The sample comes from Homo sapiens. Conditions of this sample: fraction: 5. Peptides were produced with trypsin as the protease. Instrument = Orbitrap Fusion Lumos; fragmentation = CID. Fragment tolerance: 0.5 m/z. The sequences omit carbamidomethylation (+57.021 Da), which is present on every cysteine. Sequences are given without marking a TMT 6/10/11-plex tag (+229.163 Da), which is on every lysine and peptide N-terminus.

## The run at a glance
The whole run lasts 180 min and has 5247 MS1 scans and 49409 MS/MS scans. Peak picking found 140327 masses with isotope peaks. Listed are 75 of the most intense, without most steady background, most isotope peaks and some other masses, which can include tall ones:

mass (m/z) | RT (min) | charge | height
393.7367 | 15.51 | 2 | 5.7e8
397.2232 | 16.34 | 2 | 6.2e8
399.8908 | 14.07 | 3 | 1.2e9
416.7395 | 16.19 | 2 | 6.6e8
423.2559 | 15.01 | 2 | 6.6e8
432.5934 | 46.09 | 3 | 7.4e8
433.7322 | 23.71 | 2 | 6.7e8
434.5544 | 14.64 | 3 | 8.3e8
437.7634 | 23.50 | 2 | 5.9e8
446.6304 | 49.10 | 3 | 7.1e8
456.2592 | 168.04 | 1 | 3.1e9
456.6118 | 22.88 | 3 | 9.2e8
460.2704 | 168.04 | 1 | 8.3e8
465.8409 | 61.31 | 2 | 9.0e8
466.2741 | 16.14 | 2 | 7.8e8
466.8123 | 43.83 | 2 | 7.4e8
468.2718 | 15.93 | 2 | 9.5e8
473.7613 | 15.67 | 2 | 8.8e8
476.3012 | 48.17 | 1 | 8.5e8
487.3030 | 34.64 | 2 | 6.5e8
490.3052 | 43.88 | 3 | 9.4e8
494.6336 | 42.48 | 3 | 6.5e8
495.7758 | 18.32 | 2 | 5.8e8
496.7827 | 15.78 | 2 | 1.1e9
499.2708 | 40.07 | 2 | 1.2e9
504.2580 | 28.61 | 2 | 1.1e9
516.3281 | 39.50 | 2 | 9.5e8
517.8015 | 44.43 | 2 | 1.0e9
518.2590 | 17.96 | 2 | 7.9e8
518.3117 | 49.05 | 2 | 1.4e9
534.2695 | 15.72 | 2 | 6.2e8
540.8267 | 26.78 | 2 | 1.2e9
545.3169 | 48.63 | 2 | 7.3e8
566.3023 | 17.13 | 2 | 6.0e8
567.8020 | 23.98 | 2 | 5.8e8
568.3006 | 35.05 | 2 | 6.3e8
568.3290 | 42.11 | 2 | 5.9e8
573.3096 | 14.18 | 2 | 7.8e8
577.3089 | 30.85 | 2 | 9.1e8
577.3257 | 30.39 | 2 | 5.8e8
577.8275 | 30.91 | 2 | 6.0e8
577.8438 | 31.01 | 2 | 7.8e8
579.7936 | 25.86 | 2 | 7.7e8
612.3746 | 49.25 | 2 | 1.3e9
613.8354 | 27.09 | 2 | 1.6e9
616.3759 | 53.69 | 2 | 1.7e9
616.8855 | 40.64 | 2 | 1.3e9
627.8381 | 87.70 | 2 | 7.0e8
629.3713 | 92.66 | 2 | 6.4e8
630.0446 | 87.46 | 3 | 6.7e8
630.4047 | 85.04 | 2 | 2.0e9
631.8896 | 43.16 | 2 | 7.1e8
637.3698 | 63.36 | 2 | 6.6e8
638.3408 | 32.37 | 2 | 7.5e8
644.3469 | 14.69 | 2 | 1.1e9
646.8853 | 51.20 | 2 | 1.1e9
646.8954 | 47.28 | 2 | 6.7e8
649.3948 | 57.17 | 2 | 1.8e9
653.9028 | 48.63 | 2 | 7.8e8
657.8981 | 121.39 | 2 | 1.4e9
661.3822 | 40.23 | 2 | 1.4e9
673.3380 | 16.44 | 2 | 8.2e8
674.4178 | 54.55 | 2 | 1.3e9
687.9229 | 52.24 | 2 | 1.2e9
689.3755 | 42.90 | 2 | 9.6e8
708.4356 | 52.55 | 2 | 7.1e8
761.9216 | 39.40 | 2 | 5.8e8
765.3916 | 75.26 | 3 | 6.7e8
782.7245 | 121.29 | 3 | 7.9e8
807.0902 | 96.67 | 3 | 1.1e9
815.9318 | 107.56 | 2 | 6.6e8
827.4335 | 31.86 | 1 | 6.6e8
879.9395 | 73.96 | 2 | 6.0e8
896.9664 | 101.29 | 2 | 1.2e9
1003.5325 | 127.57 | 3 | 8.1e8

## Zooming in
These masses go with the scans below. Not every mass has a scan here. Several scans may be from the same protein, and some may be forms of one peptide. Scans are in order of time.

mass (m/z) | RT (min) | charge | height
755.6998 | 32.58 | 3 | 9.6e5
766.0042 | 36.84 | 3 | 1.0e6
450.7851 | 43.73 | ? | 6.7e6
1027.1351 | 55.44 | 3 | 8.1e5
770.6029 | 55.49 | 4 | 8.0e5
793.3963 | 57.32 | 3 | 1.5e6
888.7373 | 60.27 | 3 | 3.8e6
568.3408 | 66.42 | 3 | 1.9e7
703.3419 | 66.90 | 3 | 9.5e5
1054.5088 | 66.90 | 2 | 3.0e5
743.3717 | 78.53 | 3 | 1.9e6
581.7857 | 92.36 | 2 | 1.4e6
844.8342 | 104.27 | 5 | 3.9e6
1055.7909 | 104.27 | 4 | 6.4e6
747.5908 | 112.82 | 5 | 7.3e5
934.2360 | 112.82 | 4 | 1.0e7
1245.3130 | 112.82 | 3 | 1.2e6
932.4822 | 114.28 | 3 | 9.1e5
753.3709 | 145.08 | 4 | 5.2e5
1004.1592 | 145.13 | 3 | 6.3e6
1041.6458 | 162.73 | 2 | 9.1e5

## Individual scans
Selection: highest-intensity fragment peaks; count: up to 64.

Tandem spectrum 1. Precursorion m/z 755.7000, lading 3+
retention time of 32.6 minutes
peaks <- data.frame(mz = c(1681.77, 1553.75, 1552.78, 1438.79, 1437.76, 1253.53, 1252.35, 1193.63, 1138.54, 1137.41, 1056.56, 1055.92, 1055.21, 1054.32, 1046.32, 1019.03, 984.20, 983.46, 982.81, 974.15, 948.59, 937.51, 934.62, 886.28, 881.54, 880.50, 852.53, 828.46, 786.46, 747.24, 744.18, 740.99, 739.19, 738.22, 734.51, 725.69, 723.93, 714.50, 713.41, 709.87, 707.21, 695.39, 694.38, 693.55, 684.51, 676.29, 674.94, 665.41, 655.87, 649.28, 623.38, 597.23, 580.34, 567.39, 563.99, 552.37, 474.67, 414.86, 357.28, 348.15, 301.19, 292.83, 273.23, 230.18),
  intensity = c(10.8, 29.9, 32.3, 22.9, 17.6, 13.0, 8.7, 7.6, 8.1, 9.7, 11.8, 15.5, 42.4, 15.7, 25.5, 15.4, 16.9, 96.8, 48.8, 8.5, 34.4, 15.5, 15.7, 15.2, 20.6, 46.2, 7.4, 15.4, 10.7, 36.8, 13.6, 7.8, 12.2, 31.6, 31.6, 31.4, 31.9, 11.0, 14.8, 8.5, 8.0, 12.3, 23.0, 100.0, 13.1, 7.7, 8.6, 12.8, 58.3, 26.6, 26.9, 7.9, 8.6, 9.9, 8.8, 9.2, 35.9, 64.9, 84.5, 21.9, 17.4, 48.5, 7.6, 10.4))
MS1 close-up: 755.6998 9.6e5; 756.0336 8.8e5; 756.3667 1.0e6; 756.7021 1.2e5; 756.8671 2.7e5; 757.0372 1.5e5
Annotated peaks: 292.83 is y5++, 713.41 is y6, 357.28 is y6++, 828.46 is y7, 414.86 is y7++, 693.55 is y13++, 786.46 is y15++, 886.28 is y18++, 934.62 is y19++, 982.81 is y20++, 655.87 is y20+++, 301.19 is b1, 552.37 is b4, 623.38 is b5, 880.50 is b8, 937.51 is b9, 1437.76 is b14, 1552.78 is b15, 1681.77 is b16, 1046.32 is b20++, 567.39 is y5-NH3, 684.51 is y13-H2O++, 974.15 is y20-H2O++, 676.29 is b6-H2O, 273.23 is a1, 852.53 is a8, 881.54 is b8 isotope, 1553.75 is b15 isotope
Best hit: APPGAAGEGPGCADDEGPVRR - firm
Protein: Isoform 3 of LIM domain kinase 2 (LIMK2, P53671-3)

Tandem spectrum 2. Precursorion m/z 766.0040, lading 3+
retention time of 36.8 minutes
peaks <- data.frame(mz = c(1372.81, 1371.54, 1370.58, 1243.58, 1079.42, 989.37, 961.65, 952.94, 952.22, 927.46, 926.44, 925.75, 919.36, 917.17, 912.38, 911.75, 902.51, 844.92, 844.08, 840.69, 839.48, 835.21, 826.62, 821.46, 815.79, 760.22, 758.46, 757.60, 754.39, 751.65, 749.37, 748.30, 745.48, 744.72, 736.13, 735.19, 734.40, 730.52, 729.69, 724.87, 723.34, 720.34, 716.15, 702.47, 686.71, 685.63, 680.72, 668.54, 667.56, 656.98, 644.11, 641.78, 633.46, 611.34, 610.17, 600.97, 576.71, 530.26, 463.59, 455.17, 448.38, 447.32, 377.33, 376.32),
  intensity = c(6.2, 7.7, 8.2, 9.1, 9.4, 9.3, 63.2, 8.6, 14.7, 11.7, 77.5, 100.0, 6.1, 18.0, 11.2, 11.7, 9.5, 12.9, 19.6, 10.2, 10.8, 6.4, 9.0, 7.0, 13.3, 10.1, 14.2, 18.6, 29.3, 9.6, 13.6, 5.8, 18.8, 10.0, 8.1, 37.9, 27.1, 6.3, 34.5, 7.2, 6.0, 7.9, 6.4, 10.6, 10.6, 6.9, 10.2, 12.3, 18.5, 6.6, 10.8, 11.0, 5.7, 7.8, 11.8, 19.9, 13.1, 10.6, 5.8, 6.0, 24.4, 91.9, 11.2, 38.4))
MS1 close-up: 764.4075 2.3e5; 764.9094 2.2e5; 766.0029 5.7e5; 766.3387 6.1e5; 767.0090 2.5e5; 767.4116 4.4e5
Annotated peaks: 376.32 is y1, 447.32 is y2, 610.17 is y3, 667.56 is y4, 839.48 is y6, 926.44 is y7, 530.26 is b3, 1079.42 is b7, 1370.58 is b9, 685.63 is b9++, 729.69 is b10++, 815.79 is b12++, 844.08 is b13++, 925.75 is b14++, 821.46 is y6-H2O, 720.34 is b10-H2O++, 760.22 is precursor-H2O+++, 377.33 is y1 isotope, 448.38 is y2 isotope, 927.46 is y7 isotope, 1371.54 is b9 isotope
Best hit: NDANCDCYQSGDGYAK - firm
Protein: Teneurin-3 (TENM3, Q9P273)

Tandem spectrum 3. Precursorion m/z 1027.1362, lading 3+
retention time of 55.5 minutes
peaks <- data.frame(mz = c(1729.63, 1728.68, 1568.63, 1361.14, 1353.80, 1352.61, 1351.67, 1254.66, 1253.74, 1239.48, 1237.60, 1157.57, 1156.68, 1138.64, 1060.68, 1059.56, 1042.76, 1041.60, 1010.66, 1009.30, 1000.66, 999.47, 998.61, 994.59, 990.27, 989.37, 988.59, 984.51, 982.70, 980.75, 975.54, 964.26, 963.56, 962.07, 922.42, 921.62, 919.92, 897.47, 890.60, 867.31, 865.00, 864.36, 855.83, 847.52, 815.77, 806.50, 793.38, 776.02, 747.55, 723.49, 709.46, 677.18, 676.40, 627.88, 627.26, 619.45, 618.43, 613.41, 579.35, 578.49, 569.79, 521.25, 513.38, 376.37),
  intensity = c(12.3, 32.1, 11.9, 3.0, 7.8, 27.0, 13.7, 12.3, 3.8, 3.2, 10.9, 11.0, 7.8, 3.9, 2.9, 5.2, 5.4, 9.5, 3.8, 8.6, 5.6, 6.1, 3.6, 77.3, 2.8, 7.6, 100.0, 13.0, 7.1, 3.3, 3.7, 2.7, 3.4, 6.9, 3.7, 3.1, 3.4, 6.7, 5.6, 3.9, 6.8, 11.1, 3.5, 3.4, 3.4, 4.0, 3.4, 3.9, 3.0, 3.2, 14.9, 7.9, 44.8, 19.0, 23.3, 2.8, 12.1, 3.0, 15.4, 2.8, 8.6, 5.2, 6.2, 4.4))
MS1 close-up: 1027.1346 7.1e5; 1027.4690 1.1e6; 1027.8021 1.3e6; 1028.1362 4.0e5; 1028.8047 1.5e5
Annotated peaks: 376.37 is y1, 513.38 is y2, 709.46 is y4, 963.56 is y6, 1157.57 is y8, 1254.66 is y9, 1351.67 is y10, 676.40 is y10++, 864.36 is y13++, 1361.14 is y23++, 897.47 is b6, 984.51 is b7, 1041.60 is b8, 1138.64 is b9, 569.79 is b9++, 1237.60 is b10, 1568.63 is b13, 1728.68 is b14, 962.07 is b16++, 1010.66 is b17++, 1059.56 is y8-H3PO4, 1156.68 is y9-H3PO4, 1253.74 is y10-H3PO4, 999.47 is y17-H3PO4++, 1352.61 is b11 or b23++, 994.59 is precursor-H3PO4+++, 1042.76 is b8 isotope, 1729.63 is b14 isotope
Best hit: EAYSGCSGPVDSECPPPPSS(+79.97)PVHK - good; or EAYSGCSGPVDSECPPPPS(+79.97)SPVHK - speculative
Positional isomers that this scan does not fully resolve.
Protein: Actin filament-associated protein 1 (AFAP1, Q8N556)

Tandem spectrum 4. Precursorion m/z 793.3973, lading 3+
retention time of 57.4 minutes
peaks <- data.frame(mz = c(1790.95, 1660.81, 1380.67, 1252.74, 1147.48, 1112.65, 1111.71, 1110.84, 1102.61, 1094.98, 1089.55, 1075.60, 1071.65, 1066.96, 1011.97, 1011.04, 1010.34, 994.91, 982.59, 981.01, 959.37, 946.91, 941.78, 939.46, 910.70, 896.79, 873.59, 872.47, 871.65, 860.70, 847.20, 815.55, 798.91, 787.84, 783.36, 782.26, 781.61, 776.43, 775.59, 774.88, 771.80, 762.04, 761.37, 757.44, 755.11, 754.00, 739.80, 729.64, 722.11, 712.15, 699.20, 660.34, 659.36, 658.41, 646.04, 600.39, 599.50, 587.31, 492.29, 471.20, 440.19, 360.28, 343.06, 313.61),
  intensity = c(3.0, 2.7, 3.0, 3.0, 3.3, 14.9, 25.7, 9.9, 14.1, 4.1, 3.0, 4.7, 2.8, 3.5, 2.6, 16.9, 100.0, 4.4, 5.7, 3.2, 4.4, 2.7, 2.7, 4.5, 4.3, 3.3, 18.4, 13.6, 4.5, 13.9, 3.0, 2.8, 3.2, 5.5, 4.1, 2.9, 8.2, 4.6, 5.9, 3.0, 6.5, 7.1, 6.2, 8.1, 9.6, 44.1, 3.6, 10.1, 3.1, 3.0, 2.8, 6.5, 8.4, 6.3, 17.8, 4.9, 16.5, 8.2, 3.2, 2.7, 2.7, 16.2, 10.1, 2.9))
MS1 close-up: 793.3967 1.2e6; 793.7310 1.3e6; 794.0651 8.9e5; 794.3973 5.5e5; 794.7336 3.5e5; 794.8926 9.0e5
Annotated peaks: 360.28 is y3, 659.36 is y6, 815.55 is y7, 646.04 is y11++, 754.00 is y13++, 587.31 is b3, 658.41 is b4, 757.44 is b5, 872.47 is b6, 959.37 is b7, 860.70 is b13++, 1102.61 is b18++, 1010.34 is b16++ or y18++
Best hit: EVEAVDSEYQLARPSDANR - firm
Protein: Nardilysin (NRDC, O43847)

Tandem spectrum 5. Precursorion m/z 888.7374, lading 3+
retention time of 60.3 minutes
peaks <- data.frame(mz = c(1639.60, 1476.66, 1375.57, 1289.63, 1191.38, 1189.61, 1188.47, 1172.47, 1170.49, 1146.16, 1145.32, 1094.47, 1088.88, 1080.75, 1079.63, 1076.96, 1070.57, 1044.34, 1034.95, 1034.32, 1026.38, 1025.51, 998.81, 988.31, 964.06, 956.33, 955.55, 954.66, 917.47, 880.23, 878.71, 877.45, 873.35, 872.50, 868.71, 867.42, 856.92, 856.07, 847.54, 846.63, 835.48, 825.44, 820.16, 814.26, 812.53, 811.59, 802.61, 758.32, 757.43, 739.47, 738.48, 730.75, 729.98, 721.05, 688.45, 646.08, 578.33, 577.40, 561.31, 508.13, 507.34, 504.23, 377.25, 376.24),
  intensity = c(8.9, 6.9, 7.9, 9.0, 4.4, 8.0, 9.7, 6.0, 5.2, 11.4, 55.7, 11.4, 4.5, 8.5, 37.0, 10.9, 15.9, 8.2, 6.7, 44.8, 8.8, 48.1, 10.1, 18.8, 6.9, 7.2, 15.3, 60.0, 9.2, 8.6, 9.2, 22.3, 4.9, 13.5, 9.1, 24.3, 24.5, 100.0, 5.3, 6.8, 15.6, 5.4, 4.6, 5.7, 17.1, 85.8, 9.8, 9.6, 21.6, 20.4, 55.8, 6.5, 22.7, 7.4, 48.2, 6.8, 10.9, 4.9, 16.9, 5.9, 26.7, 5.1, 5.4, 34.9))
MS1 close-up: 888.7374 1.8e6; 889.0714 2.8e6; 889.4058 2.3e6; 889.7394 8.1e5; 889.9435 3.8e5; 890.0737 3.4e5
Annotated peaks: 376.24 is y1, 507.34 is y2, 578.33 is y3, 738.48 is y4, 867.42 is y5, 1025.51 is y7, 1188.47 is y8, 1289.63 is y9, 954.66 is y15++, 561.31 is b3, 757.43 is b5, 917.47 is b6, 1375.57 is b11, 688.45 is b11++, 1476.66 is b12, 1639.60 is b13, 856.07 is b14++, 964.06 is b16++, 1079.63 is b18++, 1145.32 is b19++, 1170.49 is y8-H2O, 1172.47 is b9-H2O, 729.98 is b12-H2O++, 811.59 is b13-H2O++, 1034.95 is b17-H2O++, 1070.57 is b18-H2O++, 377.25 is y1 isotope, 739.47 is y4 isotope, 758.32 is b5 isotope, 1026.38 is y7 isotope, 1189.61 is y8 isotope
Best hit: SDEPVCASDNATYASECAMK - firm
Protein: Follistatin (FST, P19883)

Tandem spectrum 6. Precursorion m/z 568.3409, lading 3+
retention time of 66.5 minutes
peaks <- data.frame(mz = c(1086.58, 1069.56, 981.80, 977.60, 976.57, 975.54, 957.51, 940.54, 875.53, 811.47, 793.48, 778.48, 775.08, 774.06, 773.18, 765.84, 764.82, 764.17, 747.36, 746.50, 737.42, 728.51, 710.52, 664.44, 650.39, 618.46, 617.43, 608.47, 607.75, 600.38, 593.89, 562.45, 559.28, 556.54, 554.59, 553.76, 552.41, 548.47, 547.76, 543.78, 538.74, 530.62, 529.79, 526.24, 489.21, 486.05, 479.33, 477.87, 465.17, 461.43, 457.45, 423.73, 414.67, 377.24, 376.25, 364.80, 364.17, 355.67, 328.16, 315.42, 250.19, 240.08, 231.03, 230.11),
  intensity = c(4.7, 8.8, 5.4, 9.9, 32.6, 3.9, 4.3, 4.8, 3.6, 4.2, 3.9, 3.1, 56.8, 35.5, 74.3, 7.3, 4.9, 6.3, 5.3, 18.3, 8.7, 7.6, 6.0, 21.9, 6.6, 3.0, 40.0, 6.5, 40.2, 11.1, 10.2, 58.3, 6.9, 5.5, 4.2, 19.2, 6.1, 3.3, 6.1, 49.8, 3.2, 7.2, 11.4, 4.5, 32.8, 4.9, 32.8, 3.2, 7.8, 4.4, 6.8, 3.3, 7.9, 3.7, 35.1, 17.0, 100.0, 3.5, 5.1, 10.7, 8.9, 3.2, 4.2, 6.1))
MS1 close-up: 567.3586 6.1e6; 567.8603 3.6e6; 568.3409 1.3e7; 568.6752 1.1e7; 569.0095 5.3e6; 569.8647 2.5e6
Annotated peaks: 376.25 is y1, 617.43 is y3, 746.50 is y4, 875.53 is y5, 976.57 is y6, 250.19 is b2++, 364.17 is b4++, 957.51 is b6, 479.33 is b6++, 1086.58 is b7, 543.78 is b7++, 607.75 is b8++, 664.44 is b9++, 600.38 is y3-NH3, 728.51 is y4-H2O, 593.89 is y8-H2O++, 710.52 is b4-NH3, 811.47 is b5-NH3, 940.54 is b6-NH3, 1069.56 is b7-NH3, 315.42 is a1, 489.21 is y6++ or y2, 562.45 is precursor-H2O+++, 377.24 is y1 isotope, 618.46 is y3 isotope, 747.36 is y4 isotope, 977.60 is y6 isotope
Best hit: IRLDTEEQLK - firm
Protein: Polyribonucleotide nucleotidyltransferase 1, mitochondrial (PNPT1, Q8TCS8)

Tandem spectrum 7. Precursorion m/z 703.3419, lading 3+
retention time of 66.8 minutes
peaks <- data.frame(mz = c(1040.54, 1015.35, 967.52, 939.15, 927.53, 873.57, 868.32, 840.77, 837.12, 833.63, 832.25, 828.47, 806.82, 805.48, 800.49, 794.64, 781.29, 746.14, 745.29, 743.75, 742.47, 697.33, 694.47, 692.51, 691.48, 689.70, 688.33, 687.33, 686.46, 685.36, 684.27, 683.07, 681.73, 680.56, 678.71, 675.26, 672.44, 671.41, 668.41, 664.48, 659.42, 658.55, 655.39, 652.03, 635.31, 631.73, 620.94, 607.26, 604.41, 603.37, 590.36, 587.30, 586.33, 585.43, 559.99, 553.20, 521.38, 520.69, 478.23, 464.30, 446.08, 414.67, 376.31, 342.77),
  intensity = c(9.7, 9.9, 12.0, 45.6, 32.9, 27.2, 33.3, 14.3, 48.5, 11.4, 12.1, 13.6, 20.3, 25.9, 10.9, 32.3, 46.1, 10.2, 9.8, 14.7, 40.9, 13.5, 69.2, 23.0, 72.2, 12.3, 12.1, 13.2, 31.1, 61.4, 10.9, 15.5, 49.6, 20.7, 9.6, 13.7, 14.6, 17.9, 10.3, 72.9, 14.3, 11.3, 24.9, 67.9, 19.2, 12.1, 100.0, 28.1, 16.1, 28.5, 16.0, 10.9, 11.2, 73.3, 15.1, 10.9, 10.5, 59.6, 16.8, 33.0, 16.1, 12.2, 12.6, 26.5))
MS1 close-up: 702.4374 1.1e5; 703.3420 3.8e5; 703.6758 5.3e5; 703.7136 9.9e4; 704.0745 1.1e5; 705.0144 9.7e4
Annotated peaks: 478.23 is y4, 607.26 is y5, 694.47 is y6, 781.29 is y7, 868.32 is y8, 828.47 is b6, 927.53 is b7, 1040.54 is b8, 585.43 is b9++, 620.94 is b10++, 664.48 is b11++, 873.57 is b15++, 939.15 is b16++, 967.52 is b17++, 655.39 is b11-H2O++, 742.47 is b13-H2O++, 800.49 is a6
Best hit: NGQEVAVLEASSSEDMGR - firm
Protein: Actin filament-associated protein 1 (AFAP1, Q8N556)

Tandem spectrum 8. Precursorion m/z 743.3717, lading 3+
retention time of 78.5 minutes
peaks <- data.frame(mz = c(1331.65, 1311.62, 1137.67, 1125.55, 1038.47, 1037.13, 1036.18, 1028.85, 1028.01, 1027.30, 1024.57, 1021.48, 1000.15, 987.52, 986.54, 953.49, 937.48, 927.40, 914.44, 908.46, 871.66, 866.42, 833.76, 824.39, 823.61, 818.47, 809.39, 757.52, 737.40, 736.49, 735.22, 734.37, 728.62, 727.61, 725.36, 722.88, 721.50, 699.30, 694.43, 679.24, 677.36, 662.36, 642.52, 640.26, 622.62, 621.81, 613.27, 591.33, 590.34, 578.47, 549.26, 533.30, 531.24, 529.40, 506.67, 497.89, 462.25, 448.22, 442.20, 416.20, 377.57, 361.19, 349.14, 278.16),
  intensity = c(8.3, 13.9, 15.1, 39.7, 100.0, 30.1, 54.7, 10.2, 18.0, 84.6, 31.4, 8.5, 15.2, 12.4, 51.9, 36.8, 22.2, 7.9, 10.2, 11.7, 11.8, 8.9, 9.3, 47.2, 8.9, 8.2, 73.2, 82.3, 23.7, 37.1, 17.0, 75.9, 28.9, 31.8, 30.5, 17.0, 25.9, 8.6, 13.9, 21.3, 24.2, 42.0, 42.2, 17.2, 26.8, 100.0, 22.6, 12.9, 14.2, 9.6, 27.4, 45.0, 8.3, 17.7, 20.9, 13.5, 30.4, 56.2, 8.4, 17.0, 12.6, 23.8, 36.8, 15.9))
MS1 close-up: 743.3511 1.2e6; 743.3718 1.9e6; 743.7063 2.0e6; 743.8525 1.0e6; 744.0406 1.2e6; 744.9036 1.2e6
Annotated peaks: 621.81 is y9++, 679.24 is y10++, 416.20 is b2, 529.40 is b3, 642.52 is b4, 757.52 is b5, 871.66 is b6, 986.54 is b7, 590.34 is y4-NH3, 736.49 is y11++ or y5-H2O, 987.52 is b7 isotope
Best hit: GEIIDNDTEEEFYLRR - firm
Protein: Beta-catenin-like protein 1 (CTNNBL1, Q8WYA6)

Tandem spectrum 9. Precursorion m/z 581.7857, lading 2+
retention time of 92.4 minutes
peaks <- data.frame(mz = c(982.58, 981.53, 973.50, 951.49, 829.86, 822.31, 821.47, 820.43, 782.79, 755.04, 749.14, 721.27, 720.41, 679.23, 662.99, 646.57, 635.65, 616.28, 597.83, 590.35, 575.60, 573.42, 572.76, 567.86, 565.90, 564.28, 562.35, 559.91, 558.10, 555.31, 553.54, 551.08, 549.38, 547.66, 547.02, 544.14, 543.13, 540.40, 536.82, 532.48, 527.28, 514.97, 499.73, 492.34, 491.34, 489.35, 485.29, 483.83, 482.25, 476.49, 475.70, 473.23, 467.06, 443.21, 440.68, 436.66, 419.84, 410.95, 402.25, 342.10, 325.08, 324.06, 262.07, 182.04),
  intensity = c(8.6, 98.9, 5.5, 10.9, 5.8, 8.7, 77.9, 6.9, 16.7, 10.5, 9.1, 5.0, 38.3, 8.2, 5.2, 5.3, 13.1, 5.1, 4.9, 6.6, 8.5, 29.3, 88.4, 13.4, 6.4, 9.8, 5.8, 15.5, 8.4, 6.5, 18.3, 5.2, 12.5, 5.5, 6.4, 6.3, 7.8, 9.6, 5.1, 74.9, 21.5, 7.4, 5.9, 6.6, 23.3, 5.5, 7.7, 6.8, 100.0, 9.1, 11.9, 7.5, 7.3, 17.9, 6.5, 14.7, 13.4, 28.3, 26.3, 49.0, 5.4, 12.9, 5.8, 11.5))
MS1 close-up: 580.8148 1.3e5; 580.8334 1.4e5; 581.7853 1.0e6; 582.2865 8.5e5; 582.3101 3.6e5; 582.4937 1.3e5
Annotated peaks: 182.04 is y1, 342.10 is y2, 443.21 is y3, 590.35 is y4, 820.43 is y6, 720.41 is b4, 821.47 is b5, 981.53 is b6, 324.06 is y2-H2O, 555.31 is b3-H2O, 572.76 is precursor-H2O++, 721.27 is b4 isotope, 822.31 is b5 isotope, 982.58 is b6 isotope
Best hit: LTEFTCY - good
Protein: Fibronectin type III domain-containing protein 3B (FNDC3B, Q53EP0)

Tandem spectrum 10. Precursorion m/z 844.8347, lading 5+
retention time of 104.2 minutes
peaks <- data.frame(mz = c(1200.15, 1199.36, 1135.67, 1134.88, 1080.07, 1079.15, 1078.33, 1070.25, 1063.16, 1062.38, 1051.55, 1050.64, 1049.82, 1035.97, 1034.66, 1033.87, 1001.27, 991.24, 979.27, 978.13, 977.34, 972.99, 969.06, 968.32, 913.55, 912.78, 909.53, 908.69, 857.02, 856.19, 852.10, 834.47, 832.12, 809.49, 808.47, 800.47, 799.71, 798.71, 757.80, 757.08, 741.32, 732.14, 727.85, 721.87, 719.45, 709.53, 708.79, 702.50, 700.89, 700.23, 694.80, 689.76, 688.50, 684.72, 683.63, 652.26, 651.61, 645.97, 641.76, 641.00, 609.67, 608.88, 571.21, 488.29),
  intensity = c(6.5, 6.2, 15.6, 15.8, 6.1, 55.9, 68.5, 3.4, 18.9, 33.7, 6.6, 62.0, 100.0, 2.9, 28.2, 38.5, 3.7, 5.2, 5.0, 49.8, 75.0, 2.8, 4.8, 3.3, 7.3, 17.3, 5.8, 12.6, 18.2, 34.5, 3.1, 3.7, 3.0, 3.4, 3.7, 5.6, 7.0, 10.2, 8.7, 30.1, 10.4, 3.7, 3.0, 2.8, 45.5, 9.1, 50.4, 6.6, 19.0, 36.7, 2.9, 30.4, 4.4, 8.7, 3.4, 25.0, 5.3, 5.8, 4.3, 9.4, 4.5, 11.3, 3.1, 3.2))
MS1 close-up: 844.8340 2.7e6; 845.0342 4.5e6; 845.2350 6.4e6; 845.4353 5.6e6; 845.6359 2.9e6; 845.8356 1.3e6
Annotated peaks: 991.24 is y6, 1078.33 is y7, 1049.82 is y17++, 1134.88 is y19++, 641.00 is b7++, 684.72 is b8++, 741.32 is b9++, 798.71 is b10++, 856.19 is b11++, 912.78 is b12++, 977.34 is b13++, 1033.87 is b14++, 1062.38 is b15++, 700.23 is b2 or y17+++, 1079.15 is y7 isotope
Best hit: KISENSYSLDDLEIGPGQLSSSTFDSEKNESR - firm
Protein: LIM domain and actin-binding protein 1 (LIMA1, Q9UHB6)

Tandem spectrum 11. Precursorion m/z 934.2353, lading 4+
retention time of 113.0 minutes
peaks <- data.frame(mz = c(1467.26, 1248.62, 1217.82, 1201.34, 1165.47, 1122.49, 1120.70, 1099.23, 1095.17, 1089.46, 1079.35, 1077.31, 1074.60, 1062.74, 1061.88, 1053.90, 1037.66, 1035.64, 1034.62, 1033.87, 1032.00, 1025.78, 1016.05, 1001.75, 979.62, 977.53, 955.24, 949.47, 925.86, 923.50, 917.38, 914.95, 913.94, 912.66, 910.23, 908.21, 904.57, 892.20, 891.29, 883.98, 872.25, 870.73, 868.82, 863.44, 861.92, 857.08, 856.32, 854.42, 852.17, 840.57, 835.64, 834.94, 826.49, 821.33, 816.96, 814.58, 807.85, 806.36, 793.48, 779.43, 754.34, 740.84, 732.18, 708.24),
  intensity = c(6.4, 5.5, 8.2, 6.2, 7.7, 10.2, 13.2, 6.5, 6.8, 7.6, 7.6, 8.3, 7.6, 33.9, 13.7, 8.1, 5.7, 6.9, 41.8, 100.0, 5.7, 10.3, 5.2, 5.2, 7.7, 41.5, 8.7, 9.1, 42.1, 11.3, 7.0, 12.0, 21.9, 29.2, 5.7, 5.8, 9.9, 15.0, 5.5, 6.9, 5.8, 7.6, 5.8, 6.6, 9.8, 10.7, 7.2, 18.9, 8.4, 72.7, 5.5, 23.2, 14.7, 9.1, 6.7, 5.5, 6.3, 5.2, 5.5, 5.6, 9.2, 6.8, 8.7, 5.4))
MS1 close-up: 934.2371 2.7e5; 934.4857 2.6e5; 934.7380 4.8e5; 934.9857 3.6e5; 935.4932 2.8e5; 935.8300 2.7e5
Annotated peaks: 854.42 is y5, 834.94 is y14++, 912.66 is b12++, 1033.87 is b14++, 1061.88 is b15++ or y18-NH3++
Best hit: KISENSYSLDDLEIGPGQLSSSTFDSEK - good
Protein: LIM domain and actin-binding protein 1 (LIMA1, Q9UHB6)

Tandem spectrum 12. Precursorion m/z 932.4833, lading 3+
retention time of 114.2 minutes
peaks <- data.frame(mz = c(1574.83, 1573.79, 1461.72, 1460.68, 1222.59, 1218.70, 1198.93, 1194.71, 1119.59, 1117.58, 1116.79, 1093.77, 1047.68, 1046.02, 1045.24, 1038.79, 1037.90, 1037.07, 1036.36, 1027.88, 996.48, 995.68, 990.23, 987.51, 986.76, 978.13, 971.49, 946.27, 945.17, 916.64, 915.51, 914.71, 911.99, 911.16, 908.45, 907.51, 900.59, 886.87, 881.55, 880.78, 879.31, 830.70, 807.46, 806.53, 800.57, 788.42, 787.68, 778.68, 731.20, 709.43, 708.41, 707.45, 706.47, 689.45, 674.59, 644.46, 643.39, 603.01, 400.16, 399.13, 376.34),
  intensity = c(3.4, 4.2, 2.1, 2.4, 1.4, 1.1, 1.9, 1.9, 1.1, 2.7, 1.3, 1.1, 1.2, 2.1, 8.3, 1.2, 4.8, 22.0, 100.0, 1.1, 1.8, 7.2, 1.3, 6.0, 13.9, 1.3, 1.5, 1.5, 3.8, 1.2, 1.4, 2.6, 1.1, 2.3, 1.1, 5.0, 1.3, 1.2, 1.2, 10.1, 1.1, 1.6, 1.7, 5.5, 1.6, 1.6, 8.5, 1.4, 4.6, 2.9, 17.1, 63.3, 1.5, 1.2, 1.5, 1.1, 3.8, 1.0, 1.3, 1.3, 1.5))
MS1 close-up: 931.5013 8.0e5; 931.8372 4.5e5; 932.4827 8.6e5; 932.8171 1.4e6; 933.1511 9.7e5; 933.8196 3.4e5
Annotated peaks: 707.45 is y4, 806.53 is y5, 907.51 is y6, 1460.68 is b11, 731.20 is b11++, 1573.79 is b12, 787.68 is b12++, 880.78 is b13++, 945.17 is b14++, 995.68 is b15++, 1045.24 is b16++, 986.76 is b15-H2O++, 643.39 is a4, 1036.36 is y7 or b16-H2O++, 708.41 is y4 isotope, 807.46 is y5 isotope, 908.45 is y6 isotope, 1461.72 is b11 isotope, 1574.83 is b12 isotope
Best hit: VTQLEGNSCEILWETVPSM(+15.99)K - firm
Protein: Fibronectin type III domain-containing protein 3B (FNDC3B, Q53EP0)

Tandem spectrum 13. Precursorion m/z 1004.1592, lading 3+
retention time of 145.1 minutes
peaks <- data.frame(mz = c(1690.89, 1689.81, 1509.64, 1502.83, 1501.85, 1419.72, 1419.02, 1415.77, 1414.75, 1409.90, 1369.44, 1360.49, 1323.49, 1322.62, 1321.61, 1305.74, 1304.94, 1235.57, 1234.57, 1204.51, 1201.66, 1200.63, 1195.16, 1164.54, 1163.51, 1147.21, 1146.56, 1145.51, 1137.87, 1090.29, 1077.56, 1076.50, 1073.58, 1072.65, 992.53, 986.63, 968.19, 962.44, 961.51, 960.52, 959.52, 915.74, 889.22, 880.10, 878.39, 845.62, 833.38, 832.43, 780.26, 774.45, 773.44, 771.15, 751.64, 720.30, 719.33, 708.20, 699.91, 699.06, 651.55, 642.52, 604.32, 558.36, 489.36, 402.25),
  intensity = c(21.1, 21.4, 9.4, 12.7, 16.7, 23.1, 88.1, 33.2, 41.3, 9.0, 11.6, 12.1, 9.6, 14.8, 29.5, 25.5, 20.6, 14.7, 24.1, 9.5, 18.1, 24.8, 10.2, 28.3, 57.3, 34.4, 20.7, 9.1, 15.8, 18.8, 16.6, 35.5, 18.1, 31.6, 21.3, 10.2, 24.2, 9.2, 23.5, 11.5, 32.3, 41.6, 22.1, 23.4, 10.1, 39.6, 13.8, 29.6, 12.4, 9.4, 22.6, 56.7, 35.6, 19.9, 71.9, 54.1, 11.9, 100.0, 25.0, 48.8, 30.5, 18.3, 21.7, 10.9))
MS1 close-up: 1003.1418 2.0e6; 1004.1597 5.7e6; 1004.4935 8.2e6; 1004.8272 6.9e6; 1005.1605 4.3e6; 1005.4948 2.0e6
Annotated peaks: 402.25 is y3, 489.36 is y4, 604.32 is y5, 719.33 is y6, 832.43 is y7, 961.51 is y8, 1076.50 is y9, 1163.51 is y10, 1234.57 is y11, 1321.61 is y12, 1509.64 is y14, 558.36 is b3, 773.44 is b5, 959.52 is b6, 1072.65 is b7, 1200.63 is b8, 651.55 is b9++, 1414.75 is b10, 1501.85 is b11, 751.64 is b11++, 780.26 is b12++, 1689.81 is b13, 845.62 is b13++, 889.22 is b14++, 968.19 is b16++, 1090.29 is b18++, 1204.51 is b20++, 1369.44 is b23++, 1419.02 is b24++, 1145.51 is y10-H2O, 771.15 is b12-H2O++, 880.10 is b14-H2O++, 915.74 is b15-H2O++, 1195.16 is b20-H2O++, 1409.90 is b24-H2O++, 1146.56 is b19++ or y10-NH3, 720.30 is y6 isotope, 774.45 is b5 isotope, 833.38 is y7 isotope, 960.52 is b6 isotope, 962.44 is y8 isotope, 1073.58 is b7 isotope, 1077.56 is y9 isotope, 1164.54 is y10 isotope, 1201.66 is b8 isotope, 1235.57 is y11 isotope, 1322.62 is y12 isotope, 1415.77 is b10 isotope, 1502.83 is b11 isotope, 1690.89 is b13 isotope
Best hit: QTVSQWLQTLSGMSASDELDDSQVR - firm
Protein: Vacuolar protein sorting-associated protein 28 homolog (VPS28, Q9UK41)

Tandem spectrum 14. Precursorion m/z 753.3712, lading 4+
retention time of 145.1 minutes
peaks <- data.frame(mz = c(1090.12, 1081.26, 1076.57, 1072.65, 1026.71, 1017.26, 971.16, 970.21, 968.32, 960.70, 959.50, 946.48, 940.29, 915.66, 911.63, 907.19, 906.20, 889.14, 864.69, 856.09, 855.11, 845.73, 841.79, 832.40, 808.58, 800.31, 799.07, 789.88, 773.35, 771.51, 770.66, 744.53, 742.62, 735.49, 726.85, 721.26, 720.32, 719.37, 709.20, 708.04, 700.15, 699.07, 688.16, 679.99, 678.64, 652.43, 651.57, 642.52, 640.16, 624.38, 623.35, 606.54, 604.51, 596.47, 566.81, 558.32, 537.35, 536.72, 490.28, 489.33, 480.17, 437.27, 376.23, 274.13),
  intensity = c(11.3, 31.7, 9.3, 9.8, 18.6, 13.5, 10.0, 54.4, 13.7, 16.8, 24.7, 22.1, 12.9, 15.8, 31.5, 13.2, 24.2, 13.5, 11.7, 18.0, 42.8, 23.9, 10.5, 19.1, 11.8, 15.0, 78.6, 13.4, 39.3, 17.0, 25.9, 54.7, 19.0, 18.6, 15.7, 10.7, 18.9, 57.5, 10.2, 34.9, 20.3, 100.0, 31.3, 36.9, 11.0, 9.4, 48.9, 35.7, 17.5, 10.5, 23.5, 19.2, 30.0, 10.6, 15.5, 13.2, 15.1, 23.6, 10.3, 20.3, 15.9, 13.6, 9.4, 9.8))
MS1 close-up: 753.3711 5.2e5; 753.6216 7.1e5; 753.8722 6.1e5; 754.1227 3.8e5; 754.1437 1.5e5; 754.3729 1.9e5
Same neutral mass as scan 13, in a different charge state and at about the same time. Shared peaks include scan 13's b14++, b16++, b18++, y4, y5, y6, y7 and y9.
Annotated peaks: 274.13 is y2, 489.33 is y4, 604.51 is y5, 719.37 is y6, 832.40 is y7, 1076.57 is y9, 726.85 is y13++, 799.07 is y15++, 906.20 is y17++, 970.21 is y18++, 1026.71 is y19++, 558.32 is b3, 773.35 is b5, 959.50 is b6, 1072.65 is b7, 651.57 is b9++, 708.04 is b10++, 845.73 is b13++, 889.14 is b14++, 968.32 is b16++, 1090.12 is b18++, 915.66 is b15-H2O++, 1081.26 is b18-H2O++, 720.32 is y6 isotope
Best hit: QTVSQWLQTLSGMSASDELDDSQVR - firm
Protein: Vacuolar protein sorting-associated protein 28 homolog (VPS28, Q9UK41)

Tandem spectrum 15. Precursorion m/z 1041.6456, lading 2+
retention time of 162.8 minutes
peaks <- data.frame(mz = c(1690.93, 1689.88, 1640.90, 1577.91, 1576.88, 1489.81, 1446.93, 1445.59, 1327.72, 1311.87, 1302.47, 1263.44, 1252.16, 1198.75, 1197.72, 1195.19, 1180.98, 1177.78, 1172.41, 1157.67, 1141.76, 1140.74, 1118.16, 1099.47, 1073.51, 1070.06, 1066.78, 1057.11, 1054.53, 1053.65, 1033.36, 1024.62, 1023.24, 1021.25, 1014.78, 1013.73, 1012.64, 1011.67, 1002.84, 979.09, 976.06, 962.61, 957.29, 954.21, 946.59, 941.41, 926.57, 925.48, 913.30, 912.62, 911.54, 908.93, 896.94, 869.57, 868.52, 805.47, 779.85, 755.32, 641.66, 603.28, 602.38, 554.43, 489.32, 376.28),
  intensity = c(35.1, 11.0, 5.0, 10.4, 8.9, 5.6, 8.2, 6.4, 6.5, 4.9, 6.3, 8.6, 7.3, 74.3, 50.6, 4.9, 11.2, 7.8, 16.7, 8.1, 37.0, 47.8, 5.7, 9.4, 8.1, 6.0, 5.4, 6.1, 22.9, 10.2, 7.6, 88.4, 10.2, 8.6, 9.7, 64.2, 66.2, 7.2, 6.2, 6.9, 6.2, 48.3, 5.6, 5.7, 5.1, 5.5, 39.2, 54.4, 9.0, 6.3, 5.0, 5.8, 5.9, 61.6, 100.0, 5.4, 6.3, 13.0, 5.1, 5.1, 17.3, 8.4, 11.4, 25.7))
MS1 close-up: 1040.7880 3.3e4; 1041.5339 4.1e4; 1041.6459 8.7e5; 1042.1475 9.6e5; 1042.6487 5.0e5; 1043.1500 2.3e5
Annotated peaks: -
Best hit: not identified

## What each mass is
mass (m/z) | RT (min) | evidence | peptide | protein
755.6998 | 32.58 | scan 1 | APPGAAGEGPGCADDEGPVRR | LIMK2
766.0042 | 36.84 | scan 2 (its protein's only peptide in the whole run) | NDANCDCYQSGDGYAK | TENM3 (rests on one peptide)
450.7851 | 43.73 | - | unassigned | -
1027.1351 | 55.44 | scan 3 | EAYSGCSGPVDSECPPPPSS(+79.97)PVHK (site uncertain) | AFAP1
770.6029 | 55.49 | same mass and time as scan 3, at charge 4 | EAYSGCSGPVDSECPPPPSS(+79.97)PVHK (site uncertain) | AFAP1
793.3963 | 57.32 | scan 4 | EVEAVDSEYQLARPSDANR | NRDC
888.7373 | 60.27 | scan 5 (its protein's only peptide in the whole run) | SDEPVCASDNATYASECAMK | FST (rests on one peptide)
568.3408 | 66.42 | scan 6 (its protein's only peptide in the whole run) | IRLDTEEQLK | PNPT1 (rests on one peptide)
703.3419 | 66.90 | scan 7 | NGQEVAVLEASSSEDMGR | AFAP1
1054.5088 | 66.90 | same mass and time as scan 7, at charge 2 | NGQEVAVLEASSSEDMGR | AFAP1
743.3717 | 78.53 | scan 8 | GEIIDNDTEEEFYLRR | CTNNBL1
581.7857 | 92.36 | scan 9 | LTEFTCY | FNDC3B
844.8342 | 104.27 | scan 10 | KISENSYSLDDLEIGPGQLSSSTFDSEKNESR | LIMA1
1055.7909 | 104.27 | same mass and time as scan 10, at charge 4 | KISENSYSLDDLEIGPGQLSSSTFDSEKNESR | LIMA1
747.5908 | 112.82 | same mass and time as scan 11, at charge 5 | KISENSYSLDDLEIGPGQLSSSTFDSEK | LIMA1
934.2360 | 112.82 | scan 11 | KISENSYSLDDLEIGPGQLSSSTFDSEK | LIMA1
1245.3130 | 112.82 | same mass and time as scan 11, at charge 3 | KISENSYSLDDLEIGPGQLSSSTFDSEK | LIMA1
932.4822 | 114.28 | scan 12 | VTQLEGNSCEILWETVPSM(+15.99)K | FNDC3B
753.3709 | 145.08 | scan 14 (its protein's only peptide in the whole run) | QTVSQWLQTLSGMSASDELDDSQVR | VPS28 (rests on one peptide)
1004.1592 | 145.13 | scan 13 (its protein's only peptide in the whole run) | QTVSQWLQTLSGMSASDELDDSQVR | VPS28 (rests on one peptide)
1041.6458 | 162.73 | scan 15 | unassigned | -

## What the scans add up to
- Scans 3 and 7: 2 peptides of Actin filament-associated protein 1 (AFAP1, Q8N556). These scans cover residues 246-269 and 414-431 of its 730 residues.
- Scans 9 and 12: 2 peptides of Fibronectin type III domain-containing protein 3B (FNDC3B, Q53EP0). These scans cover residues 1020-1026 and 1062-1081 of its 1204 residues.
- Scans 10 and 11: 2 peptides of LIM domain and actin-binding protein 1 (LIMA1, Q9UHB6). These scans cover residues 223-254 of its 759 residues.